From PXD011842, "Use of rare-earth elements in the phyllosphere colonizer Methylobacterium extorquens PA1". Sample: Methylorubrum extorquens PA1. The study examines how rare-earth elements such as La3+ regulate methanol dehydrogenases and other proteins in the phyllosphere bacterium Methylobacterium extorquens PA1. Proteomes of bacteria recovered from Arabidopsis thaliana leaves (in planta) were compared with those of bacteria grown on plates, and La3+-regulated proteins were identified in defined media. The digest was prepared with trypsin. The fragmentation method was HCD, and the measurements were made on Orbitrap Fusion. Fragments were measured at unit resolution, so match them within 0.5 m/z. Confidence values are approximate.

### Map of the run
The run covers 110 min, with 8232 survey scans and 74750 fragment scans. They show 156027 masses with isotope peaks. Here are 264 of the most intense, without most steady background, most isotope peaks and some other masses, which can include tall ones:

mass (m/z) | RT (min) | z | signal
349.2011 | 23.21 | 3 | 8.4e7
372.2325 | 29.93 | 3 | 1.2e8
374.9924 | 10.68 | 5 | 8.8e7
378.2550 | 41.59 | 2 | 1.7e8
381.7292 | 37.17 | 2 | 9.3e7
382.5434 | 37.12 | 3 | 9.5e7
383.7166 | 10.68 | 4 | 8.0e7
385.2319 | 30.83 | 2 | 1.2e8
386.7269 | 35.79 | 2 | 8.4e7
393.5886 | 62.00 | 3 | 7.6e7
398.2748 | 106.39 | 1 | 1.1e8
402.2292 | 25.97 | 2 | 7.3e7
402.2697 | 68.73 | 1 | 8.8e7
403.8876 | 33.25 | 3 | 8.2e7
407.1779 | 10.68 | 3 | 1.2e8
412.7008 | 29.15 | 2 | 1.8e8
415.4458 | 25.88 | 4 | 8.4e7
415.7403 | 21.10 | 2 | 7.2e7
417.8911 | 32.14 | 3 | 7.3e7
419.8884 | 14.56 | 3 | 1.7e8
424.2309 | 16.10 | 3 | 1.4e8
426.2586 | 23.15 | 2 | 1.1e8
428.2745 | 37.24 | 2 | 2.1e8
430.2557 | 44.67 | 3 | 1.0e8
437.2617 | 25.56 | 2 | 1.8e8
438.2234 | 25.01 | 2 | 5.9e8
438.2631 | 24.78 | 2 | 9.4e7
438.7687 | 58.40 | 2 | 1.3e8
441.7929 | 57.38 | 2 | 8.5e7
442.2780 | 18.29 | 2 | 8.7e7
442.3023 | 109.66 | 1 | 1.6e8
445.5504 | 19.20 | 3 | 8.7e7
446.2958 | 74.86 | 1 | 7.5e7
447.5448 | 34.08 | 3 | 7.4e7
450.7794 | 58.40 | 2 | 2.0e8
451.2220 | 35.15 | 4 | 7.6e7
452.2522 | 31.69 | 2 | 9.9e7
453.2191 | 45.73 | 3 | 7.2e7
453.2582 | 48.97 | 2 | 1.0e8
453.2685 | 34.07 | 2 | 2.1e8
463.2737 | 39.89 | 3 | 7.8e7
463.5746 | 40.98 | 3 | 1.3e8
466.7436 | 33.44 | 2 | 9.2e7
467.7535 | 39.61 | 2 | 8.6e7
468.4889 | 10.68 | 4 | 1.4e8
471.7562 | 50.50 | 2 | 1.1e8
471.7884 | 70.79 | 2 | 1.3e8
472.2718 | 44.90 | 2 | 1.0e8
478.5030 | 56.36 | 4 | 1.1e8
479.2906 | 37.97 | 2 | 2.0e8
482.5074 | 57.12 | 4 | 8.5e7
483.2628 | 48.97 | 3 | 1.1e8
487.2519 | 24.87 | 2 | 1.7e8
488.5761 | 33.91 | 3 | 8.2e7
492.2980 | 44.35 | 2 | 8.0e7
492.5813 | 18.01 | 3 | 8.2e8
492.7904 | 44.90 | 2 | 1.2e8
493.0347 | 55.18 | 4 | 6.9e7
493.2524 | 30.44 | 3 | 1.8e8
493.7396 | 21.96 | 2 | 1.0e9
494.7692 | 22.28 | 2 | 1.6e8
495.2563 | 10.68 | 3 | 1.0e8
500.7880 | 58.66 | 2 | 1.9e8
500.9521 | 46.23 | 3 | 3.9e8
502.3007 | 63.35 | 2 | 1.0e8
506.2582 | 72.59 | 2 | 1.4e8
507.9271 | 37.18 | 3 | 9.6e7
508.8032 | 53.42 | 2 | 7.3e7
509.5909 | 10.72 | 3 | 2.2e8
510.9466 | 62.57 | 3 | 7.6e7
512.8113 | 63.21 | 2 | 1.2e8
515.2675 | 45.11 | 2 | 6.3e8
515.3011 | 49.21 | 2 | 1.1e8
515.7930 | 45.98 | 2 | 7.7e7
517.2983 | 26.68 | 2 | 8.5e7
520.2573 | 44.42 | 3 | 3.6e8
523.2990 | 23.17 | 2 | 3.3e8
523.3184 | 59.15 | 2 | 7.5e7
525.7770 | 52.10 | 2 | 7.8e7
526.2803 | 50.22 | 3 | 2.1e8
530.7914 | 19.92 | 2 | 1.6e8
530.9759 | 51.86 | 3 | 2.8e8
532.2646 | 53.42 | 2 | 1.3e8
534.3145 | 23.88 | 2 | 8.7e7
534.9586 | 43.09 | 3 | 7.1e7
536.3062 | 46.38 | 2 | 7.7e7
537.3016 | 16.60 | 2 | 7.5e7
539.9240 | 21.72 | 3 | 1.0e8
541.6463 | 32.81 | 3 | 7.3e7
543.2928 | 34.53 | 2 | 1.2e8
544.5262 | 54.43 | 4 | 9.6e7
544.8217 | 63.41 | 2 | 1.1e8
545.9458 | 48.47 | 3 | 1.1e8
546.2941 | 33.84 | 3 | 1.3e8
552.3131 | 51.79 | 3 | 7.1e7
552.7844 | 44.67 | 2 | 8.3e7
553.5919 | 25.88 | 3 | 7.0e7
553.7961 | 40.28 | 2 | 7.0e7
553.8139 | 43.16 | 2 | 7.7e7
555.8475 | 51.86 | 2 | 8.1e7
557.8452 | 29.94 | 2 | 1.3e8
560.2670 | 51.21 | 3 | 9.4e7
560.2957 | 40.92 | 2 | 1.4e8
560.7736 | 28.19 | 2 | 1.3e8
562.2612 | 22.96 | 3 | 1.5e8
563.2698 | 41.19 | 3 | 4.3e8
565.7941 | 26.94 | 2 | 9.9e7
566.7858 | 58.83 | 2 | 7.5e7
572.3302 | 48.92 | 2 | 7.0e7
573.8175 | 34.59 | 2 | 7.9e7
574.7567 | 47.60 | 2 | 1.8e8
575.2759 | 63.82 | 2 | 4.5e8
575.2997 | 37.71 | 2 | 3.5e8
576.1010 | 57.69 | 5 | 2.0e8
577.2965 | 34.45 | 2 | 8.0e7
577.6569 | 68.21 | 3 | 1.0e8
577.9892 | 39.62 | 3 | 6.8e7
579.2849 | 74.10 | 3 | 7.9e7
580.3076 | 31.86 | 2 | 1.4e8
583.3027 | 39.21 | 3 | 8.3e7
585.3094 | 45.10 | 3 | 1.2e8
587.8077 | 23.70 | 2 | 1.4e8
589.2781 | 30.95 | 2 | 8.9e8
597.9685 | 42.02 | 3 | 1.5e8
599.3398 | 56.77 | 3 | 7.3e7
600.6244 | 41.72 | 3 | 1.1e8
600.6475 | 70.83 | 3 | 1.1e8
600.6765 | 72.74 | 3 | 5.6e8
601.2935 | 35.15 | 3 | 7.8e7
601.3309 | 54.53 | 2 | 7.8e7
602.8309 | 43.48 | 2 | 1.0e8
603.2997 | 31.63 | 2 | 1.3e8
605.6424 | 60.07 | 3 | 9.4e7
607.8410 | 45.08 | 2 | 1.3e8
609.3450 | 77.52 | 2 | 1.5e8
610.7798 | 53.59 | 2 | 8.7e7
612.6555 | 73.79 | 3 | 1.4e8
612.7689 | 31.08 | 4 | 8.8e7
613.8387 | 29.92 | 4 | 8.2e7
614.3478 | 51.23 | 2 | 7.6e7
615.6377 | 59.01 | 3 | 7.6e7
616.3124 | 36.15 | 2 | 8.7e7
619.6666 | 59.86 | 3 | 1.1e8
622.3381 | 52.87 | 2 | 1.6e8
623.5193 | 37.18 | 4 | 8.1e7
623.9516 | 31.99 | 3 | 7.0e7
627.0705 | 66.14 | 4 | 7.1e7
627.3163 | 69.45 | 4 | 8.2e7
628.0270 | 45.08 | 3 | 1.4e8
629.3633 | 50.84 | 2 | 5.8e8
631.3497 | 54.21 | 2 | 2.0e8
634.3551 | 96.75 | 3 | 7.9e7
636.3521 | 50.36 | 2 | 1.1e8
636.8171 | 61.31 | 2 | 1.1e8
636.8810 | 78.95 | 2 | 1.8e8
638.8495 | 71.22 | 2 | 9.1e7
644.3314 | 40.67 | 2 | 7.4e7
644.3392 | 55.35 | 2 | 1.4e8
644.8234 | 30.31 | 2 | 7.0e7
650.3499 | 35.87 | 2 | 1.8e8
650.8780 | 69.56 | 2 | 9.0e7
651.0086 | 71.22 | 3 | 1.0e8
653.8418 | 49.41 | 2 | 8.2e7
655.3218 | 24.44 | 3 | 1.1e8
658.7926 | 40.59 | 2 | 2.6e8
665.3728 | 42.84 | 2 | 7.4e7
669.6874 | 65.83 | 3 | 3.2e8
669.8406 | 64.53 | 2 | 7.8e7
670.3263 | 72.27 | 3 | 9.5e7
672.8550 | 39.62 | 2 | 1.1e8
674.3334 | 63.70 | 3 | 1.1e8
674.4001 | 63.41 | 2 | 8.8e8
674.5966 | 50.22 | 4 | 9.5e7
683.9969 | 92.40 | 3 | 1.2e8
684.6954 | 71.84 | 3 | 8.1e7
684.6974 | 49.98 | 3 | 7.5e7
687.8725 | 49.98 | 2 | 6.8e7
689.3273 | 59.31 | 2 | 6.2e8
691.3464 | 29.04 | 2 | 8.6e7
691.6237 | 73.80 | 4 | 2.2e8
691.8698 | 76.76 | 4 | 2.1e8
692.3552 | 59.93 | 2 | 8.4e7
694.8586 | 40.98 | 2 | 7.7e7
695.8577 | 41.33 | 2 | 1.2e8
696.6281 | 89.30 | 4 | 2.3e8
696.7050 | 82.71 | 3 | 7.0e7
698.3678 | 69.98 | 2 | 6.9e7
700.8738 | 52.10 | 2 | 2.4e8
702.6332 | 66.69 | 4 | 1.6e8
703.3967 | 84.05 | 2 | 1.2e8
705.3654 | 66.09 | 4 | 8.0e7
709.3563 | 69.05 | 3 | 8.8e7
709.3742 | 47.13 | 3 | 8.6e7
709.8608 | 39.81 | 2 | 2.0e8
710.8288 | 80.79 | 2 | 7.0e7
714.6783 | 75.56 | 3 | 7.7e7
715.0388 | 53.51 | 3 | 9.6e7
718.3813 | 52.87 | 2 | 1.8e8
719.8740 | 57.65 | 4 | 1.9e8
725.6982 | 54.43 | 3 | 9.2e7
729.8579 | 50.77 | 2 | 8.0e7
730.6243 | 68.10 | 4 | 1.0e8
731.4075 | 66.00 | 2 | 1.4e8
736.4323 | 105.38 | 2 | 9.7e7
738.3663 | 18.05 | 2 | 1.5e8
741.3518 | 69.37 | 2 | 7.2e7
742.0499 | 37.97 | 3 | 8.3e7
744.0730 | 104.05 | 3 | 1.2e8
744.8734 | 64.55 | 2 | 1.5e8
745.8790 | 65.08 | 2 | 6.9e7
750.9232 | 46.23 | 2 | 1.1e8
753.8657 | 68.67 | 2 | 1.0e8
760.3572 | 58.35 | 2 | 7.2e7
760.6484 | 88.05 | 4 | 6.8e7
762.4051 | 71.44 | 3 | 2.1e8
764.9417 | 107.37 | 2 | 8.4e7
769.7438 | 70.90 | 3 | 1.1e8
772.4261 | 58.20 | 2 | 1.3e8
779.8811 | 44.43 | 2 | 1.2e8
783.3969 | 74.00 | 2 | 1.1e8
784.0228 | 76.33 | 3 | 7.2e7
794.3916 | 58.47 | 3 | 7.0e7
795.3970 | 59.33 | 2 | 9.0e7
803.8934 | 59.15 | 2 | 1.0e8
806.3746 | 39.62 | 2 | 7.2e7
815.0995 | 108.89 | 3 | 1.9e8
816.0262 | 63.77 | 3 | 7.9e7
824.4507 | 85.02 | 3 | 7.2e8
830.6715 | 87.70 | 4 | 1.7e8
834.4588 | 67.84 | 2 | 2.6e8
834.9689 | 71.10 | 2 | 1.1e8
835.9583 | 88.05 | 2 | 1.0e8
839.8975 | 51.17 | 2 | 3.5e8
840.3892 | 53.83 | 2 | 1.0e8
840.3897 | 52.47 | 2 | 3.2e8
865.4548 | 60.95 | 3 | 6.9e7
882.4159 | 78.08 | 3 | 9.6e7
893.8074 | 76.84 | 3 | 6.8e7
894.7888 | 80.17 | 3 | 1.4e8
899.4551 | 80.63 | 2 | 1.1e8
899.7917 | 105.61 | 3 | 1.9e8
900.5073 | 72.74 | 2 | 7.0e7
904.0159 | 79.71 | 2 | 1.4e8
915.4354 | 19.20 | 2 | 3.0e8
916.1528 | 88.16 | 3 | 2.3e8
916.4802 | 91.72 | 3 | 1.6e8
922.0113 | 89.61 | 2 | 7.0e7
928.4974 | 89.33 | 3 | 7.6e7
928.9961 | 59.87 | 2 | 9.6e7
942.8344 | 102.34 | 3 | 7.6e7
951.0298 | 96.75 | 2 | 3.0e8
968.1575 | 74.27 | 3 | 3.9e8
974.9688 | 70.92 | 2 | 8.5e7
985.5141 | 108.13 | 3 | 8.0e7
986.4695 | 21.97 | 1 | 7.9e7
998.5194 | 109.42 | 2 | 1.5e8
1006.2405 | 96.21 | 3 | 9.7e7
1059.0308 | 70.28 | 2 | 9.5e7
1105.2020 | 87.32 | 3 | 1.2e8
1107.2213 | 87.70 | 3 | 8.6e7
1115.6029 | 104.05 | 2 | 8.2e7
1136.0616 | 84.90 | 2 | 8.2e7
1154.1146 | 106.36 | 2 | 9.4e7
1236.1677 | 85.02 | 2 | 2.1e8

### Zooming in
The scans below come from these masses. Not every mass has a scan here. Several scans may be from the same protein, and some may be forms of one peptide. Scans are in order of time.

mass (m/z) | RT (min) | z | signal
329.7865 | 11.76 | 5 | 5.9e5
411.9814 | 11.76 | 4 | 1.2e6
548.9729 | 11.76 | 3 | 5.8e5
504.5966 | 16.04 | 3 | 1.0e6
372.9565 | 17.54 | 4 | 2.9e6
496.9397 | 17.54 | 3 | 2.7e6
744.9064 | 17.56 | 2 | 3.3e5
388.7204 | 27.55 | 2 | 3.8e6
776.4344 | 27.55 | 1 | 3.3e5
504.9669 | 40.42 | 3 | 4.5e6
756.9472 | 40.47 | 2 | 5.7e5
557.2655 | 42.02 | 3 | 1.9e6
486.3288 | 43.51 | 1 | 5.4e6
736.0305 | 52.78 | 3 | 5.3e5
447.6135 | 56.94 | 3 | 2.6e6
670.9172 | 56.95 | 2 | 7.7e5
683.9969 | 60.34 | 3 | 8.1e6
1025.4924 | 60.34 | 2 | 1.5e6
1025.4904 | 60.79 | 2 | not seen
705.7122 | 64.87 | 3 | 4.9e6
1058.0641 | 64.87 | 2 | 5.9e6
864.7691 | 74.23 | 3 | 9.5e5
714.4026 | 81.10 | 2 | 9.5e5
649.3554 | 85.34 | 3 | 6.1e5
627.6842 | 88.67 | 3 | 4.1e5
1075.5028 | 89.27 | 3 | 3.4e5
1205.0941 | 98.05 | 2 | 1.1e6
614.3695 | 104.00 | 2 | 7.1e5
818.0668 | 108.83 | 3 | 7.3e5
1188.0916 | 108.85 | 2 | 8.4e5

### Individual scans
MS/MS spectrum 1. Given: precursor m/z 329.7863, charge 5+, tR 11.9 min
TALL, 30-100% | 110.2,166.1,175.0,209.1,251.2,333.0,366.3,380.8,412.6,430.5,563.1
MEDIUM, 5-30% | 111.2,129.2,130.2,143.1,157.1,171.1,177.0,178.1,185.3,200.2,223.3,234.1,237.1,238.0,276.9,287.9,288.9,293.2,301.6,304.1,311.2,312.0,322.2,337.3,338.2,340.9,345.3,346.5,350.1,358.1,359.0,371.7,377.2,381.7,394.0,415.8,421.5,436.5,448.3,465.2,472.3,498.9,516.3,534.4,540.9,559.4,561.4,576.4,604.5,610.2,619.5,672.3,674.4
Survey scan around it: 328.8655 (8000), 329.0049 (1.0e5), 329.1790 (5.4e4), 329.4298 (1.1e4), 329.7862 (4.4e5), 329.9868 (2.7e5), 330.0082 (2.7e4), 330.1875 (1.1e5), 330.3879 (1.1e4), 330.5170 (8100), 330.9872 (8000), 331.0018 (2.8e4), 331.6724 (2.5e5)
ID: ALHAQGAHVALSGTRR
Match confidence: very strong
From: 3-oxoacyl-[acyl-carrier-protein] reductase (fabG, A0A1P8QKX0, Methylorubrum extorquens)
Labelled peaks: imm(H) (110.2); a2 or y1-H2O (157.1); y2++ (166.1); y1 (175.0); b3 (322.2); y9+++ (333.0); y7++ (380.8); b8++ (394.0); y8++ (430.5); y9++ (498.9); y10++ (534.4); y11++ (563.1); y5 (576.4)

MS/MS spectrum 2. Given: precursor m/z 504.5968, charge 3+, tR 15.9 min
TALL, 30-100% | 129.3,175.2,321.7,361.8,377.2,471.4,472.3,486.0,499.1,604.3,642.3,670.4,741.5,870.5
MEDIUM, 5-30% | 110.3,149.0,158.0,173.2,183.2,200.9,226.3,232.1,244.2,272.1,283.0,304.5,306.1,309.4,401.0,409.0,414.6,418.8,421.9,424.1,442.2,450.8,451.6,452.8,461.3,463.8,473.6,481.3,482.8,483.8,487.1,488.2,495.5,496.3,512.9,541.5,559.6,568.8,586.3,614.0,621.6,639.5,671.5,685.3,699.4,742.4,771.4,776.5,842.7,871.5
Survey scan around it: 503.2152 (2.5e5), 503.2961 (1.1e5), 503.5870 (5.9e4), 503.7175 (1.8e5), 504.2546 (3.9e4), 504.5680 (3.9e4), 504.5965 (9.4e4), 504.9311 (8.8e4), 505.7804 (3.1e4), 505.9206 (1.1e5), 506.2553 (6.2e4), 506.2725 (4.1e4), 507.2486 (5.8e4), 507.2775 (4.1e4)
ID: RIATVEAEHQAMR
Match confidence: very strong
From: CBS domain-containing protein (KEC54_12770, A0AAX3WL81, Methylorubrum extorquens)
Labelled peaks: imm(H) (110.3); a1 (129.3); y1 (175.2); y2 (306.1); y5++ (321.7); y3 (377.2); y7++ (421.9); y8++ (486.0); b9-H2O++ (495.5); b5 (541.5); y10++ (586.3); b11++ (604.3); y5 (642.3); b6 (670.4); b6 iso1 (671.5); b7 (741.5); b7 iso1 (742.4); y6 (771.4); b8 (870.5); b8 iso1 (871.5)

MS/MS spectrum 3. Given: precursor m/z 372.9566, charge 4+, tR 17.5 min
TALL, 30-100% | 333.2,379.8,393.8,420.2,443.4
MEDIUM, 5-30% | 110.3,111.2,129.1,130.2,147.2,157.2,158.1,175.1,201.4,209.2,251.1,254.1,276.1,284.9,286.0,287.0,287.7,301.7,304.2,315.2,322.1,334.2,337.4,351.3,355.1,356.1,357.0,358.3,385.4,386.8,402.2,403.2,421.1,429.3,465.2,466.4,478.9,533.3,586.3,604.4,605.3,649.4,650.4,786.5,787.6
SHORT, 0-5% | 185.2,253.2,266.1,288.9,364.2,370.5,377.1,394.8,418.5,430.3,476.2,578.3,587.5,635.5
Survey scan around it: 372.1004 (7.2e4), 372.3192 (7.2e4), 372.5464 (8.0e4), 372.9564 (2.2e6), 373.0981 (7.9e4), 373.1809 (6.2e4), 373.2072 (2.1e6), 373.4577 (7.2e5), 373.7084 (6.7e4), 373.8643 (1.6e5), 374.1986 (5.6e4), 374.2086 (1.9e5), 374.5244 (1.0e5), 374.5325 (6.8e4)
Compared with scan 1, the neutral mass is about 156.10 Da lighter. The peaks in common include scan 1's b3, b8++ and y1. Moved by the same mass: scan 1's y5 to 420.2 (y4 here).
ID: ALHAQGAHVALSGTR
Match confidence: very strong
From: 3-oxoacyl-[acyl-carrier-protein] reductase (fabG, A0A1P8QKX0, Methylorubrum extorquens)
Labelled peaks: y1 (175.1); b2 (185.2); y2 (276.1); b3-H2O (304.2); y3-H2O (315.2); b3 (322.1); y3 (333.2); b8++ (393.8); y4-H2O (402.2); y4 (420.2); y4 iso1 (421.1); b9++ (443.4); b10++ (478.9); y5 (533.3); b6 (578.3); y6-H2O (586.3); y6 (604.4); b7 (649.4); b7 iso1 (650.4); b8 (786.5); b8 iso1 (787.6)

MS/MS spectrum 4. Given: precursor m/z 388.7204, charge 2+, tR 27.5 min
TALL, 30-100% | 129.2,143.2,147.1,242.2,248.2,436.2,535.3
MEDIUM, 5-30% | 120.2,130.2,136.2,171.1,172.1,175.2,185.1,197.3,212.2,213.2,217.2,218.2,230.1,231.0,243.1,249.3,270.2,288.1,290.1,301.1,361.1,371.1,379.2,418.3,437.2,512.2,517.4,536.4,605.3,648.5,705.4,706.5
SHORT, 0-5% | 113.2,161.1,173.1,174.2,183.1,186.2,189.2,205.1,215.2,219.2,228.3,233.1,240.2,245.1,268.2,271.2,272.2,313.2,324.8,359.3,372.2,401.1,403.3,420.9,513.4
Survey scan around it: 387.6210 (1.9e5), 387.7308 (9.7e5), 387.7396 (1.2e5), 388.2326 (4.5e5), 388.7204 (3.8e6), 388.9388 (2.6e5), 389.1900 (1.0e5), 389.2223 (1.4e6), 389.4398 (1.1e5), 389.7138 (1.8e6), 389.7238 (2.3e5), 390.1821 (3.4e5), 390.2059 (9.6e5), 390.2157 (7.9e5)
ID: AGLVGMTK
Match confidence: very strong
From: 3-oxoacyl-[acyl-carrier-protein] reductase (fabG, A0A1P8QKX0, Methylorubrum extorquens)
Labelled peaks: b2 or y1-H2O (129.2); y1 (147.1); y2-H2O (230.1); b3 (242.2); y2 (248.2); y5++ (268.2); a4 (313.2); y6++ (324.8); y3 (379.2); y4-H2O (418.3); y4 (436.2); y4 iso1 (437.2); y5-H2O (517.4); y5 (535.3); y5 iso1 (536.4); y6 (648.5); y7 (705.4); y7 iso1 (706.5)

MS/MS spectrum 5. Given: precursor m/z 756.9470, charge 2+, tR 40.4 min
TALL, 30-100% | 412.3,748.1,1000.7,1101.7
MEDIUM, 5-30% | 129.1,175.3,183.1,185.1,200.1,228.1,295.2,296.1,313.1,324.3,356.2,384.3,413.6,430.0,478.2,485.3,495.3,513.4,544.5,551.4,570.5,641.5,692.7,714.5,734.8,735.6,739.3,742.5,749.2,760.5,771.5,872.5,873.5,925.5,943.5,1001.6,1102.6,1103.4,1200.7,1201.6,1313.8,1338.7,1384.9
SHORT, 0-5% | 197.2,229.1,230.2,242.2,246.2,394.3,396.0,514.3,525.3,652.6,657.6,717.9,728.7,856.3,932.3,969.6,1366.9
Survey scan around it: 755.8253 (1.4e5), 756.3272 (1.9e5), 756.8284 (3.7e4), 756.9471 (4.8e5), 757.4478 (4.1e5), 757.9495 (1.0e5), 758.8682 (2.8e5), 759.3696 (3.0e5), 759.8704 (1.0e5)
ID: KALVTGATGGLGGAIAR
Match confidence: very strong
From: 3-oxoacyl-[acyl-carrier-protein] reductase (fabG, A0A1P8QKX0, Methylorubrum extorquens)
Labelled peaks: y1 (175.3); b2-NH3 (183.1); b2 (200.1); y2-H2O (228.1); y2 (246.2); b3-H2O (295.2); b3-NH3 (296.1); b3 (313.1); a4 (384.3); b4-H2O (394.3); b4 (412.3); b11++ or a5 (485.3); b5-H2O (495.3); b5 (513.4); b5 iso1 (514.3); y13++ (551.4); b6 (570.5); b7 (641.5); y8 (714.5); b8 (742.5); precursor-H2O++ (748.1); y9 (771.5); y10 (872.5); y10 iso1 (873.5); y11-H2O (925.5); y11 (943.5); b11 (969.6); y12 (1000.7); y12 iso1 (1001.6); y13 (1101.7); y13 iso1 (1102.6); y14 (1200.7); y14 iso1 (1201.6); y15 (1313.8); b16 (1338.7); y16-H2O (1366.9); y16 (1384.9)

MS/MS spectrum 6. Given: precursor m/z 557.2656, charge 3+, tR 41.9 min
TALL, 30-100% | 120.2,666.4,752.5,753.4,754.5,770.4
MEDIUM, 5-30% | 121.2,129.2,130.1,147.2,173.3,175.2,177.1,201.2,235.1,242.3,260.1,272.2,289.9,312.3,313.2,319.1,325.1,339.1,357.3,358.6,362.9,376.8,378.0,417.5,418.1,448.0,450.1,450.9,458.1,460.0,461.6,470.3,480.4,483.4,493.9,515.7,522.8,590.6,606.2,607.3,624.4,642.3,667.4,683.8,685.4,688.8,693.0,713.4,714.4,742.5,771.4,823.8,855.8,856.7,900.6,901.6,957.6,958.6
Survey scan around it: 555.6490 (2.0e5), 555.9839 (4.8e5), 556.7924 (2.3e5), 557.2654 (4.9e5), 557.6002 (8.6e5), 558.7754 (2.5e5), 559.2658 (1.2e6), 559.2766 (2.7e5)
ID: EGRDPSAGFSGEGYLK
Match confidence: very strong
From: Uncharacterized protein (KEC54_25970, A0AAX3WN56, Methylorubrum extorquens)
Labelled peaks: imm(F) (120.2); y1 (147.2); y2 (260.1); b7++ (357.3); y4 (480.4); b13++ or b6-H2O (624.4); b6 (642.3); y6 (666.4); y6 iso1 (667.4); b7 (713.4); b7 iso1 (714.4); y14++ (742.5); y7 (753.4); y7 iso1 (754.5); b8 (770.4); b8 iso1 (771.4); y8 (900.6); y8 iso1 (901.6); y9 (957.6)

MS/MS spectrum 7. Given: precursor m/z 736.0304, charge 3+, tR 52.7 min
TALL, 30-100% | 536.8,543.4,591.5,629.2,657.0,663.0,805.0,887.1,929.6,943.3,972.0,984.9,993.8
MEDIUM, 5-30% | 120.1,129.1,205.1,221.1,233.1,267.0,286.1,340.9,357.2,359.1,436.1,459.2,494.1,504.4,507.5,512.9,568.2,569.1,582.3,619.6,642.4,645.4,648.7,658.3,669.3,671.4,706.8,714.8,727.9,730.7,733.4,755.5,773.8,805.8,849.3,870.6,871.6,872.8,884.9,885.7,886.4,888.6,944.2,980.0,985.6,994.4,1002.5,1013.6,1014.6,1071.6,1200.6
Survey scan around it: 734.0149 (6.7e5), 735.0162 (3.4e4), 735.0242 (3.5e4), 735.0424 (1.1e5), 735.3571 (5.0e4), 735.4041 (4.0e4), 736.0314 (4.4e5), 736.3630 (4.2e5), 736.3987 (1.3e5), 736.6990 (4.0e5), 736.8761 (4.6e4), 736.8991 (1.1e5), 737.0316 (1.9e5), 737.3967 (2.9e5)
ID: RIATVEAEHQAMRDYITMA
Match confidence: very strong
From: CBS domain-containing protein (KEC54_12770, A0AAX3WL81, Methylorubrum extorquens)
Labelled peaks: a1 (129.1); y2 (221.1); b9++ (504.4); b10++ (568.2); b15+++ or y10-H2O++ (591.5); b16+++ (629.2); a6 (642.4); b17+++ (663.0); y12++ (733.4); b14++ (805.0); b8 (870.6); b8 iso1 (871.6); b15++ (886.4); b16++ (943.3); b17++ (993.8); y9 (1071.6)

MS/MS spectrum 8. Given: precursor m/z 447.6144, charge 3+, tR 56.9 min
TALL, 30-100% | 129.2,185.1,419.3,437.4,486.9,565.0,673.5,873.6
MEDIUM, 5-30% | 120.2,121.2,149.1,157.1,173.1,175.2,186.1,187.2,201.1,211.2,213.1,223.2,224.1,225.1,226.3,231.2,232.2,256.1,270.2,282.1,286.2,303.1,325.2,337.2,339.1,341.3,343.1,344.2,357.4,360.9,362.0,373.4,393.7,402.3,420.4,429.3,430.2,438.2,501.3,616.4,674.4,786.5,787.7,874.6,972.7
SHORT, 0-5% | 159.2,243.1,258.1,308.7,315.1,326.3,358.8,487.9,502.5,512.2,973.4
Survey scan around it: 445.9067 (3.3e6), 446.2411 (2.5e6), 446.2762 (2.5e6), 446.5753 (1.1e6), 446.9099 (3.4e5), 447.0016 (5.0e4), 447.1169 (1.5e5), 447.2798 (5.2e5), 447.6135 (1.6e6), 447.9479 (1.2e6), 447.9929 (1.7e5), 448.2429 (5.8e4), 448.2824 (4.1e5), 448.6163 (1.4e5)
ID: LVGVVSIGDVVKR
Match confidence: very strong
From: CBS domain-containing protein (KEC54_12770, A0AAX3WL81, Methylorubrum extorquens)
Labelled peaks: y1-H2O (157.1); y1 (175.2); a2 (185.1); b2 (213.1); b3 (270.2); y2 (303.1); y5++ (308.7); y9+++ (325.2); y6++ (337.2); a4 (341.3); y7++ (393.7); y3 (402.3); y8++ (437.4); y9++ (486.9); y4 (501.3); y4 iso1 (502.5); y11++ (565.0); y5 (616.4); y6 (673.5); y6 iso1 (674.4); y7 (786.5); y7 iso1 (787.7); y8 (873.6); y8 iso1 (874.6); y9 (972.7)

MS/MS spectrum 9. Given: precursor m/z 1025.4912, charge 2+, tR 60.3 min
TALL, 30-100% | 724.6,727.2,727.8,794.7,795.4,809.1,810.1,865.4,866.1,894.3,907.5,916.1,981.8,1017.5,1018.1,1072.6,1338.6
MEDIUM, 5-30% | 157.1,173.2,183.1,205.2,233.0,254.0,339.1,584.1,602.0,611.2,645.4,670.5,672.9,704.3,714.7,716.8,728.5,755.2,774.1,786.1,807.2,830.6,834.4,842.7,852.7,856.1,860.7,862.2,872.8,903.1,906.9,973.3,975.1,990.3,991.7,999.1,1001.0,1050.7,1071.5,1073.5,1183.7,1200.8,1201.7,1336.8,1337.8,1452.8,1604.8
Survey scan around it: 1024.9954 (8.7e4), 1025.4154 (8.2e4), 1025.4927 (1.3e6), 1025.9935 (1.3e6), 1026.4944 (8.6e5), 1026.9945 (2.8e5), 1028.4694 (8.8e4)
ID: IATVEAEHQAMRDYITMA
Match confidence: strong
From: CBS domain-containing protein (KEC54_12770, A0AAX3WL81, Methylorubrum extorquens)
Labelled peaks: a2 (157.1); b13++ (727.2); b10 (1050.7); y9 (1071.5); y11 (1336.8); y11 iso1 (1337.8); b13 (1452.8)

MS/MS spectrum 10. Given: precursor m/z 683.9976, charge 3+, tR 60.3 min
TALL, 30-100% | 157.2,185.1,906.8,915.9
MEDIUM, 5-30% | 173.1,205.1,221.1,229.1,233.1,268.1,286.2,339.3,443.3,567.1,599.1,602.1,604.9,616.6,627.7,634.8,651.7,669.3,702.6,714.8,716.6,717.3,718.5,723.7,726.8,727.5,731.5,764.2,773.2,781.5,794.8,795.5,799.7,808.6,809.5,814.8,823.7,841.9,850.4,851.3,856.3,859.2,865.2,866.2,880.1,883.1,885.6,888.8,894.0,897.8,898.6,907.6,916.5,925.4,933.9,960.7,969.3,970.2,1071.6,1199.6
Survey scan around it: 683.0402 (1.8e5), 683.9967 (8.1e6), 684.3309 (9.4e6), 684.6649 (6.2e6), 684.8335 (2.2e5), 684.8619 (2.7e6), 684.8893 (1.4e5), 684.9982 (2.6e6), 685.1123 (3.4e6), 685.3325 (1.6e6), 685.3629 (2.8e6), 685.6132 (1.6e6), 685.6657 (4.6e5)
Against scan 7, this peptide measures about 156.10 Da lighter. Shared peaks include scan 7's y2 and y9. Moved by the same mass, divided by the ion's charge: that scan's b14++ to 726.8 (b13++ here), b15++ to 808.6 (b14++ here), b16++ to 865.2 (b15++ here), b17++ to 915.9 (b16++ here).
ID: IATVEAEHQAMRDYITMA
Match confidence: very strong
From: CBS domain-containing protein (KEC54_12770, A0AAX3WL81, Methylorubrum extorquens)
Labelled peaks: a2 (157.2); b2 (185.1); y2 (221.1); b3-H2O (268.1); b3 (286.2); b13++ (726.8); b14++ (808.6); b8 (851.3); b15++ (865.2); y15++ (883.1); b16-H2O++ or b16-NH3++ (906.8); b16++ (915.9); y16++ (933.9); y17++ (969.3); y9 (1071.6); y10 (1199.6)

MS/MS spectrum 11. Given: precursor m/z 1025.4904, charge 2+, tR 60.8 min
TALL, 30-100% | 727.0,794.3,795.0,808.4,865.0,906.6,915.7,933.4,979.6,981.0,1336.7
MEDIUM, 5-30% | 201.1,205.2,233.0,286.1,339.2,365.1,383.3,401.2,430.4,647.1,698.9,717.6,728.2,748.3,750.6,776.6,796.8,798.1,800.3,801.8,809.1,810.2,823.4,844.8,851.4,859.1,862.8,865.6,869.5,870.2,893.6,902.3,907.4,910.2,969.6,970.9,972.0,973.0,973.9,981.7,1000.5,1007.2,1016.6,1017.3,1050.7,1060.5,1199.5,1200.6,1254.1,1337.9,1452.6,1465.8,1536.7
The same precursor as scan 9 and at about the same time. The peaks in common include that scan's b10, b13, b13++ and y11.
ID: IATVEAEHQAMRDYITMA
Match confidence: very strong
From: CBS domain-containing protein (KEC54_12770, A0AAX3WL81, Methylorubrum extorquens)
Labelled peaks: b3 (286.1); b13++ (727.0); b14++ (808.4); a8 (823.4); b8 (851.4); b15++ (865.0); y7 (869.5); b16++ (915.7); y16++ (933.4); b9 (979.6); b17++ (981.0); y8 (1000.5); precursor-H2O++ (1016.6); b10 (1050.7); y10 (1199.5); y10 iso1 (1200.6); y11 (1336.7); b13 (1452.6); y12 (1465.8); y13 (1536.7)

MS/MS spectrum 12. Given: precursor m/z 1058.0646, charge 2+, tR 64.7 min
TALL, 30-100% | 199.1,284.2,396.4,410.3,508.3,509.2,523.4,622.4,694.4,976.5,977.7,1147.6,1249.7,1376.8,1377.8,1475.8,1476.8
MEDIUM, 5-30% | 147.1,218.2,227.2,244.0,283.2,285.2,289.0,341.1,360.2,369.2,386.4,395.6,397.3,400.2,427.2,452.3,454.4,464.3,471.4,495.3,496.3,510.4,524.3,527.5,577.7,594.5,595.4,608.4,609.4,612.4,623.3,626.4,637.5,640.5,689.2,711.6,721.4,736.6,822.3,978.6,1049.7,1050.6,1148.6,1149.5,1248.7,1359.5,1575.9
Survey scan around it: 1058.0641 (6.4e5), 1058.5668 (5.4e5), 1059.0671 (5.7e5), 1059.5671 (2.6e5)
ID: IIGIGSVVGATGNPGQGNYAAAK
Match confidence: very strong
From: 3-oxoacyl-[acyl-carrier-protein] reductase (fabG, A0A1P8QKX0, Methylorubrum extorquens)
Labelled peaks: y1 (147.1); y2 (218.2); b2 (227.2); b3 (284.2); y4 (360.2); b5 (454.4); y5 (523.4); b7-H2O (622.4); b7-H2O iso1 (623.3); y6 (637.5); b7 (640.5); y15++ (689.2); y7 (694.4); y10 (976.5); y12 (1147.6); y12 iso1 (1148.6); y13 (1248.7); y15 (1376.8); y16 (1475.8); b18-NH3 (1575.9)

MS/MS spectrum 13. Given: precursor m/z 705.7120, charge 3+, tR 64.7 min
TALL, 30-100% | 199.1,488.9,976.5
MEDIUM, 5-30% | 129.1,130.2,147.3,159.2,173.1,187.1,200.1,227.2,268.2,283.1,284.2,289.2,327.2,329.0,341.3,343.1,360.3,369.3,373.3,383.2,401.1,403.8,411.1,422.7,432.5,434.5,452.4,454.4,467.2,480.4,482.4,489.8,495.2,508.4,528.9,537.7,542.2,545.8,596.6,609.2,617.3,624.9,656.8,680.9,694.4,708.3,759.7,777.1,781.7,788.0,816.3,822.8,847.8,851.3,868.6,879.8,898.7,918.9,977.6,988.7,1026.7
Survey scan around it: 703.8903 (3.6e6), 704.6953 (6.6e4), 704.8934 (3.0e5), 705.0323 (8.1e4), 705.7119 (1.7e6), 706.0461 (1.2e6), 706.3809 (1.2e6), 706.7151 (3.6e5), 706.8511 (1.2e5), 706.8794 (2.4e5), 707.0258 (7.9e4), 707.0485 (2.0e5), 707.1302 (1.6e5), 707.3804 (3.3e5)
Same neutral mass as scan 12, in a different charge state and at about the same time. The peaks in common include that scan's b2, b3, b5, y1, y4, y7 and y10.
ID: IIGIGSVVGATGNPGQGNYAAAK
Match confidence: very strong
From: 3-oxoacyl-[acyl-carrier-protein] reductase (fabG, A0A1P8QKX0, Methylorubrum extorquens)
Labelled peaks: y1-H2O (129.1); y1 (147.3); a2 (199.1); b2 (227.2); b3 (284.2); y3 (289.2); y4 (360.3); a4 (369.3); b10++ (434.5); b5 (454.4); y10++ (488.9); y11++ (545.8); y13++ (624.9); y7 (694.4); y10 (976.5); y10 iso1 (977.6)

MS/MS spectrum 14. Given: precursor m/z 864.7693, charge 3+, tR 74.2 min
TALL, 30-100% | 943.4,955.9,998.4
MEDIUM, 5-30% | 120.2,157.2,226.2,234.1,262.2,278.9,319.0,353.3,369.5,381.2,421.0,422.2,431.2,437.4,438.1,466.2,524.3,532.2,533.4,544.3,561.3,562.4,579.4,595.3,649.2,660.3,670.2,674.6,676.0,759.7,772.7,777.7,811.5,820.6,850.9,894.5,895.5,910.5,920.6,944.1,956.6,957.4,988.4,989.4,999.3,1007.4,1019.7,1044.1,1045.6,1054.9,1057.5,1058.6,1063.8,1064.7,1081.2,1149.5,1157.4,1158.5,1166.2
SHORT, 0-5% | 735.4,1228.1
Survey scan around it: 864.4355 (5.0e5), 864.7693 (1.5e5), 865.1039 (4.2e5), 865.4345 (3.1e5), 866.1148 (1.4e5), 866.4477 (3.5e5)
ID: none found

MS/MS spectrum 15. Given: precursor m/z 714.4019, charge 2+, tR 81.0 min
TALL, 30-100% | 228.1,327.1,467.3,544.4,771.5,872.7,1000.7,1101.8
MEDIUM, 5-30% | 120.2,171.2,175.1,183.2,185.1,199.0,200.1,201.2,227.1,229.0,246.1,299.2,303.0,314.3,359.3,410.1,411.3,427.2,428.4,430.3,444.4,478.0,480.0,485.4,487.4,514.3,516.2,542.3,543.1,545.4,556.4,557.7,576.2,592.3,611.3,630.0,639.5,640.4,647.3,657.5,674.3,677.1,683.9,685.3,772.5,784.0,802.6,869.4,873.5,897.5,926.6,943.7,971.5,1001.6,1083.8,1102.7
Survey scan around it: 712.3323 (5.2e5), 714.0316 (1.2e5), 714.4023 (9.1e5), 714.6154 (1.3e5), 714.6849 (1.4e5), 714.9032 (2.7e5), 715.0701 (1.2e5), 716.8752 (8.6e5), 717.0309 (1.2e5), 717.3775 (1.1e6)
Against scan 5, the neutral mass is about 85.09 Da lighter. Shared peaks include scan 5's y1, y9, y10, y11, y12 and y13. Shifted by that mass: scan 5's b3 to 228.1 (b2 here), b4 to 327.1 (b3 here), b5 to 428.4 (b4 here), b6 to 485.4 (b5 here), b7 to 556.4 (b6 here).
ID: (carb)-ALVTGATGGLGGAIAR
Match confidence: strong
From: 3-oxoacyl-[acyl-carrier-protein] reductase (fabG, A0A1P8QKX0, Methylorubrum extorquens)
Labelled peaks: y1 (175.1); a2 (200.1); b2 (228.1); a3 (299.2); b3 (327.1); y3 (359.3); b4-NH3 (411.3); b4 (428.4); y4 (430.3); b5-H2O (467.3); b5 (485.4); y5 (487.4); y6 (544.4); y6 iso1 (545.4); b6 (556.4); y7-H2O or b7-H2O (639.5); b7 or y7 (657.5); y9 (771.5); y9 iso1 (772.5); y10 (872.7); y10 iso1 (873.5); y11-NH3 (926.6); y11 (943.7); y12 (1000.7); y12 iso1 (1001.6); y13-H2O (1083.8); y13 (1101.8); y13 iso1 (1102.7)

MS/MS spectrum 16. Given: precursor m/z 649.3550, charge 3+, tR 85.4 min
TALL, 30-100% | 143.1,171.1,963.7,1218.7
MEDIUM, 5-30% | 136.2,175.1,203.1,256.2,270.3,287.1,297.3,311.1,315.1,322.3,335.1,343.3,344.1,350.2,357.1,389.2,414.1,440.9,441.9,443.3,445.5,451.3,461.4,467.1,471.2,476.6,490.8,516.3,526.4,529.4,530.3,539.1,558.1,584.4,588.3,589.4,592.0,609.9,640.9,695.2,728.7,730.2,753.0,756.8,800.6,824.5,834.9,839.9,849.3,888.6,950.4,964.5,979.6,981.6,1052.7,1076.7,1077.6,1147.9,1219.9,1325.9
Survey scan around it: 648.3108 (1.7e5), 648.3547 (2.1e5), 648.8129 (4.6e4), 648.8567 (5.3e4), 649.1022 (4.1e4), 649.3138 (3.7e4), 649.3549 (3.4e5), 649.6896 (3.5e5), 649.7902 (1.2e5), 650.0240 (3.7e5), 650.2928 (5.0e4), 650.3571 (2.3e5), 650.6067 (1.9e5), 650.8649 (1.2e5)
ID: AVSGAGDAVAALYLVHYLR
Match confidence: very strong
From: pyridoxal kinase (pdxY, A0AAX3WA12, Methylorubrum extorquens)
Labelled peaks: imm(Y) (136.2); a2 (143.1); b2 (171.1); y1 (175.1); b4 (315.1); b6 (443.3); y3 (451.3); y4 (588.3); y10++ (609.9); y12++ (695.2); y6 (800.6); y17++ (888.6); y7 (963.7); y7 iso1 (964.5); y8 (1076.7); y8 iso1 (1077.6); y10 (1218.7); y10 iso1 (1219.9)

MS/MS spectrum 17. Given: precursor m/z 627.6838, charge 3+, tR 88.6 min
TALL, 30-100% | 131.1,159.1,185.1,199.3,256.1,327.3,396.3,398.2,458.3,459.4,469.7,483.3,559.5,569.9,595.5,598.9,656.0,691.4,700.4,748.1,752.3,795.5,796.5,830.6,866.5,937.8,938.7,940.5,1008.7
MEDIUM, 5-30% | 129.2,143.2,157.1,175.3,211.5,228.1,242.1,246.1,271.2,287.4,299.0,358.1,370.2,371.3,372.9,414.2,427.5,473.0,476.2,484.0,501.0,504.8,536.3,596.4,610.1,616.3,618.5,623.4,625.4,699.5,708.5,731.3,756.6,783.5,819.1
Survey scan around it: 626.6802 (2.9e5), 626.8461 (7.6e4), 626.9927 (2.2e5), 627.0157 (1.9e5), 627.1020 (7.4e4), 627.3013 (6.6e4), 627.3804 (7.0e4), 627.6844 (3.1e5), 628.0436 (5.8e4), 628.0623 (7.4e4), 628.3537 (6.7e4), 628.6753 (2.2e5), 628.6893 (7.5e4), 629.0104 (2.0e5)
ID: TGSAALALGMAAASIHGLLR
Match confidence: very strong
From: pyridoxal kinase (pdxY, A0AAX3WA12, Methylorubrum extorquens)
Labelled peaks: a2 (131.1); y1-H2O (157.1); b2 (159.1); y1 (175.3); b3-H2O (228.1); b3 (246.1); b5-H2O (370.2); y4 (458.3); b11++ (473.0); y10++ (504.8); y5 (595.5); y12++ (598.9); y6 (708.5); y7 (795.5); y8 (866.5); y9 (937.8); y10 (1008.7)

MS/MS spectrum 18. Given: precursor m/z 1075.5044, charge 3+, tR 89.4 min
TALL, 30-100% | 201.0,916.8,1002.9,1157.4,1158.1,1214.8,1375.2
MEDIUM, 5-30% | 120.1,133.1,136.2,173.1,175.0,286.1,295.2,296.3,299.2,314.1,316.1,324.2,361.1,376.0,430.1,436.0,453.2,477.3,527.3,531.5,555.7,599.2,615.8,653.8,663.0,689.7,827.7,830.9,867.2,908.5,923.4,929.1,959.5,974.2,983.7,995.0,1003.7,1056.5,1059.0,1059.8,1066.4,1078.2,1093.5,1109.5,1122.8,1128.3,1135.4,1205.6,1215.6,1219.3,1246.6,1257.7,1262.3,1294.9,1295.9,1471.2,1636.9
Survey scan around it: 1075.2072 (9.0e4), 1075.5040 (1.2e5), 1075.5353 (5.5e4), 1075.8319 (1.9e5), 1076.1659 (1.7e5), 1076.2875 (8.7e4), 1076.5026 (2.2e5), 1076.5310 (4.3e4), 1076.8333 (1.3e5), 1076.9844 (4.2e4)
ID: EALYC(cam)C(cam)DPVIGDTYSGVYVRPGIADFMR
Match confidence: very strong
From: pyridoxal kinase (pdxY, A0AAX3WA12, Methylorubrum extorquens)
Labelled peaks: imm(F) (120.1); imm(Y) (136.2); a2 (173.1); y1 (175.0); b2 (201.0); a3 (286.1); b3 (314.1); y3 (453.2); b4 (477.3); y11++ or y18-H2O+++ (663.0); y16++ or y24+++ (916.8); y17++ (974.2); y18++ (1002.9); y19++ (1059.0); y21++ (1157.4); y22-H2O++ (1205.6); y22++ (1214.8); y23++ (1294.9)

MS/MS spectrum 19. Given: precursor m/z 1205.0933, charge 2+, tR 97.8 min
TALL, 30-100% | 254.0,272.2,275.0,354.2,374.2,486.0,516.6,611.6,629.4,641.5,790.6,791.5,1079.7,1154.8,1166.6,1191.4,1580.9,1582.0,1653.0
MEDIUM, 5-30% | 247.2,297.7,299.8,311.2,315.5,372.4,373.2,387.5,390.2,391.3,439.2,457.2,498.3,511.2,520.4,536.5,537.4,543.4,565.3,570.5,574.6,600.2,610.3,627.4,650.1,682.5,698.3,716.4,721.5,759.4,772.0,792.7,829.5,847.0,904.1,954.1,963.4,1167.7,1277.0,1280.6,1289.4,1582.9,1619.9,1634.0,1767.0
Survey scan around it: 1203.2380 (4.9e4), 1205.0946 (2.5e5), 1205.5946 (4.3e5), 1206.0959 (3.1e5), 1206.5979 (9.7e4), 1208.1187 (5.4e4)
ID: GITVNC(cam)IAPGFISSAMTDALNEK
Match confidence: strong
From: 3-oxoacyl-[acyl-carrier-protein] reductase (fabG, A0A1P8QKX0, Methylorubrum extorquens)
Labelled peaks: b3 (272.2); y3-NH3 (373.2); y3 (390.2); b6-H2O (627.4); y7 (790.6); b8 (829.5); y10 (1079.7); y11 (1166.6); y11 iso1 (1167.7); y15 (1580.9); b16 (1619.9)

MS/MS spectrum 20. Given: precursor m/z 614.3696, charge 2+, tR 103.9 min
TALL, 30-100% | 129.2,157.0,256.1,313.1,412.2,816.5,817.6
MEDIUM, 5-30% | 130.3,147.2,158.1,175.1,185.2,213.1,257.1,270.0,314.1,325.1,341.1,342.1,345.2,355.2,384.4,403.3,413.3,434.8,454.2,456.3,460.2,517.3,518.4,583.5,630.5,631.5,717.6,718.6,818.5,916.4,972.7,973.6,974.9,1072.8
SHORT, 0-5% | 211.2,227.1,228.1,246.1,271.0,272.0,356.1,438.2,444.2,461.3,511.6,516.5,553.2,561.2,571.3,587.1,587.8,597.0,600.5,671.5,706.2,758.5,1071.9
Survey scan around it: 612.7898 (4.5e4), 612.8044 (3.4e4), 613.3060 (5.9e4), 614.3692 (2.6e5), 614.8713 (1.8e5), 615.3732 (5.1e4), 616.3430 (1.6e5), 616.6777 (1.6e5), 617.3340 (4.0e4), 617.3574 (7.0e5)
ID: (carb)-LVGVVSIGDVVK
Match confidence: strong
From: CBS domain-containing protein (KEC54_12770, A0AAX3WL81, Methylorubrum extorquens)
Labelled peaks: a1 (129.2); y1 (147.2); b1 (157.0); y2 (246.1); b2 (256.1); b3 (313.1); y3 (345.2); a4 (384.4); b4 (412.2); b4 iso1 (413.3); y4 (460.2); y5 (517.3); y5 iso1 (518.4); y6 (630.5); y7 (717.6); y8 (816.5); y10 (972.7); y10 iso1 (973.6)

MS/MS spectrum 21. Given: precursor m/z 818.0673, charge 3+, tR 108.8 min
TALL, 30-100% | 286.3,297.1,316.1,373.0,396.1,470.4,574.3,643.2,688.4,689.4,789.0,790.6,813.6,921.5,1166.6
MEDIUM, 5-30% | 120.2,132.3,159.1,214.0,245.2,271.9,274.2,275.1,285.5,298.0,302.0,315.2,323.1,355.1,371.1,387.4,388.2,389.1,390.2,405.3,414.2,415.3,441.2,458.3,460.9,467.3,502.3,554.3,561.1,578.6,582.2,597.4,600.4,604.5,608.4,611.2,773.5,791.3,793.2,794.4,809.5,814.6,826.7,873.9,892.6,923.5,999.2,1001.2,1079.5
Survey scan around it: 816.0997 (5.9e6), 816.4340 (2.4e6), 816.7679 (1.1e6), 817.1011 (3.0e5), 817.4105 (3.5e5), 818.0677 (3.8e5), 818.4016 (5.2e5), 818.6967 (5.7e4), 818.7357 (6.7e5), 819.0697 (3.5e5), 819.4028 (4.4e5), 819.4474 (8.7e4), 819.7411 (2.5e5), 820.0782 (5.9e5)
Compared with scan 19, the neutral mass is about 43.01 Da heavier. The peaks in common include scan 19's y3, y10 and y11. Shifted by that mass: scan 19's b3 to 315.2.
ID: (carb)-GITVNC(cam)IAPGFISSAMTDALNEK
Match confidence: strong
From: 3-oxoacyl-[acyl-carrier-protein] reductase (fabG, A0A1P8QKX0, Methylorubrum extorquens)
Labelled peaks: imm(F) (120.2); b2 (214.0); b3-H2O (297.1); b3 (315.2); y3 (390.2); b4 (414.2); y5 (574.3); b6 (688.4); y6 (689.4); y7 or y15++ (790.6); y16++ (826.7); y8 (921.5); y10 (1079.5); y11 (1166.6)

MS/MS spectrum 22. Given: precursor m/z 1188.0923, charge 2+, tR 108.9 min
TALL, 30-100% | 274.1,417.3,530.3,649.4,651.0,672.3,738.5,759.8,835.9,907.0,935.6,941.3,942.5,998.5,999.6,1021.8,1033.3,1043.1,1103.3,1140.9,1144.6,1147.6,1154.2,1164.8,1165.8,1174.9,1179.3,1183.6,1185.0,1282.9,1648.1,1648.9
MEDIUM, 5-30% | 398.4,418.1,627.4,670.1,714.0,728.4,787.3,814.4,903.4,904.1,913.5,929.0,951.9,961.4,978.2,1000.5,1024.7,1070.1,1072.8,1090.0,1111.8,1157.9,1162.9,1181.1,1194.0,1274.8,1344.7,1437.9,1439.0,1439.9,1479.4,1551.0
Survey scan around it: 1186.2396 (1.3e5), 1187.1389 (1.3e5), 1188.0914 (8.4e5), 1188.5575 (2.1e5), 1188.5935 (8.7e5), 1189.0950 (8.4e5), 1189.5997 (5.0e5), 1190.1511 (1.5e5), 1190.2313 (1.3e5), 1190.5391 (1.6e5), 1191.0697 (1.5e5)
ID: TPLPGFDPIYYLYWYPDVR
Match confidence: strong
From: Uncharacterized protein (KEC54_25970, A0AAX3WN56, Methylorubrum extorquens)
Labelled peaks: y2 (274.1); y5 (649.4); b7 (728.4); y7 (998.5); y7 iso1 (999.6); y8 (1111.8); precursor-H2O++ (1179.3); y9 (1274.8); y10 (1437.9); y10 iso1 (1439.0); y11 (1551.0); y12 (1648.1); y12 iso1 (1648.9)

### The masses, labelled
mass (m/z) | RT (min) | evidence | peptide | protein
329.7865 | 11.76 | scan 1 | ALHAQGAHVALSGTRR | fabG
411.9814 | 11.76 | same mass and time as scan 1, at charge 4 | ALHAQGAHVALSGTRR | fabG
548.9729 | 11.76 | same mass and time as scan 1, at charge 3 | ALHAQGAHVALSGTRR | fabG
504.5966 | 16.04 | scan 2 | RIATVEAEHQAMR | CBS domain-containing protein (A0AAX3WL81)
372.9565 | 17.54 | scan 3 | ALHAQGAHVALSGTR | fabG
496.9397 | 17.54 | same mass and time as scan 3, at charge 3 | ALHAQGAHVALSGTR | fabG
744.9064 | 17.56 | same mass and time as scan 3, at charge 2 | ALHAQGAHVALSGTR | fabG
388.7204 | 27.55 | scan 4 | AGLVGMTK | fabG
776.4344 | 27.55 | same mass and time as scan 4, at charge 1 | AGLVGMTK | fabG
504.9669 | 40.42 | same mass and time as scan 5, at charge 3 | KALVTGATGGLGGAIAR | fabG
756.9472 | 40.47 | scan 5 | KALVTGATGGLGGAIAR | fabG
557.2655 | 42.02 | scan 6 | EGRDPSAGFSGEGYLK | Uncharacterized protein (A0AAX3WN56)
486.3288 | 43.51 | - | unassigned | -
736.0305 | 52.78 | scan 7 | RIATVEAEHQAMRDYITMA | CBS domain-containing protein (A0AAX3WL81)
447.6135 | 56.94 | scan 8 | LVGVVSIGDVVKR | CBS domain-containing protein (A0AAX3WL81)
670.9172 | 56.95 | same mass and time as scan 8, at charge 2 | LVGVVSIGDVVKR | CBS domain-containing protein (A0AAX3WL81)
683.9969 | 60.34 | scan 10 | IATVEAEHQAMRDYITMA | CBS domain-containing protein (A0AAX3WL81)
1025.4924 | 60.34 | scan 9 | IATVEAEHQAMRDYITMA | CBS domain-containing protein (A0AAX3WL81)
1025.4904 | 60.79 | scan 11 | IATVEAEHQAMRDYITMA | CBS domain-containing protein (A0AAX3WL81)
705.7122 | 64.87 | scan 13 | IIGIGSVVGATGNPGQGNYAAAK | fabG
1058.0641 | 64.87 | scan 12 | IIGIGSVVGATGNPGQGNYAAAK | fabG
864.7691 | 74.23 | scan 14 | unassigned | -
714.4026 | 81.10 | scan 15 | (carb)-ALVTGATGGLGGAIAR | fabG
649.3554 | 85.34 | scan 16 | AVSGAGDAVAALYLVHYLR | pdxY
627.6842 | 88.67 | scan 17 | TGSAALALGMAAASIHGLLR | pdxY
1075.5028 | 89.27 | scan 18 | EALYC(cam)C(cam)DPVIGDTYSGVYVRPGIADFMR | pdxY
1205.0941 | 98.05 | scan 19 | GITVNC(cam)IAPGFISSAMTDALNEK | fabG
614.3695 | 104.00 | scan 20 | (carb)-LVGVVSIGDVVK | CBS domain-containing protein (A0AAX3WL81)
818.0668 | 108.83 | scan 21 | (carb)-GITVNC(cam)IAPGFISSAMTDALNEK | fabG
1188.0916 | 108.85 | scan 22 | TPLPGFDPIYYLYWYPDVR | Uncharacterized protein (A0AAX3WN56)

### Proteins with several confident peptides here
- Scans 1, 3, 4, 5, 12, 13, 15, 19 and 21: 7 peptides of 3-oxoacyl-[acyl-carrier-protein] reductase (fabG, A0A1P8QKX0, Methylorubrum extorquens). These scans cover residues 8-40, 135-165 and 175-197 of its 246 residues.
- Scans 2, 7, 8, 9, 10, 11 and 20: 5 peptides of CBS domain-containing protein (KEC54_12770, A0AAX3WL81, Methylorubrum extorquens). These scans cover residues 112-143 of its 143 residues.
- Scans 6 and 22: 2 peptides of Uncharacterized protein (KEC54_25970, A0AAX3WN56, Methylorubrum extorquens). These scans cover residues 28-46 and 63-78 of its 137 residues.
- Scans 16, 17 and 18: 3 peptides of pyridoxal kinase (pdxY, A0AAX3WA12, Methylorubrum extorquens). These scans cover residues 104-131 and 214-252 of its 283 residues.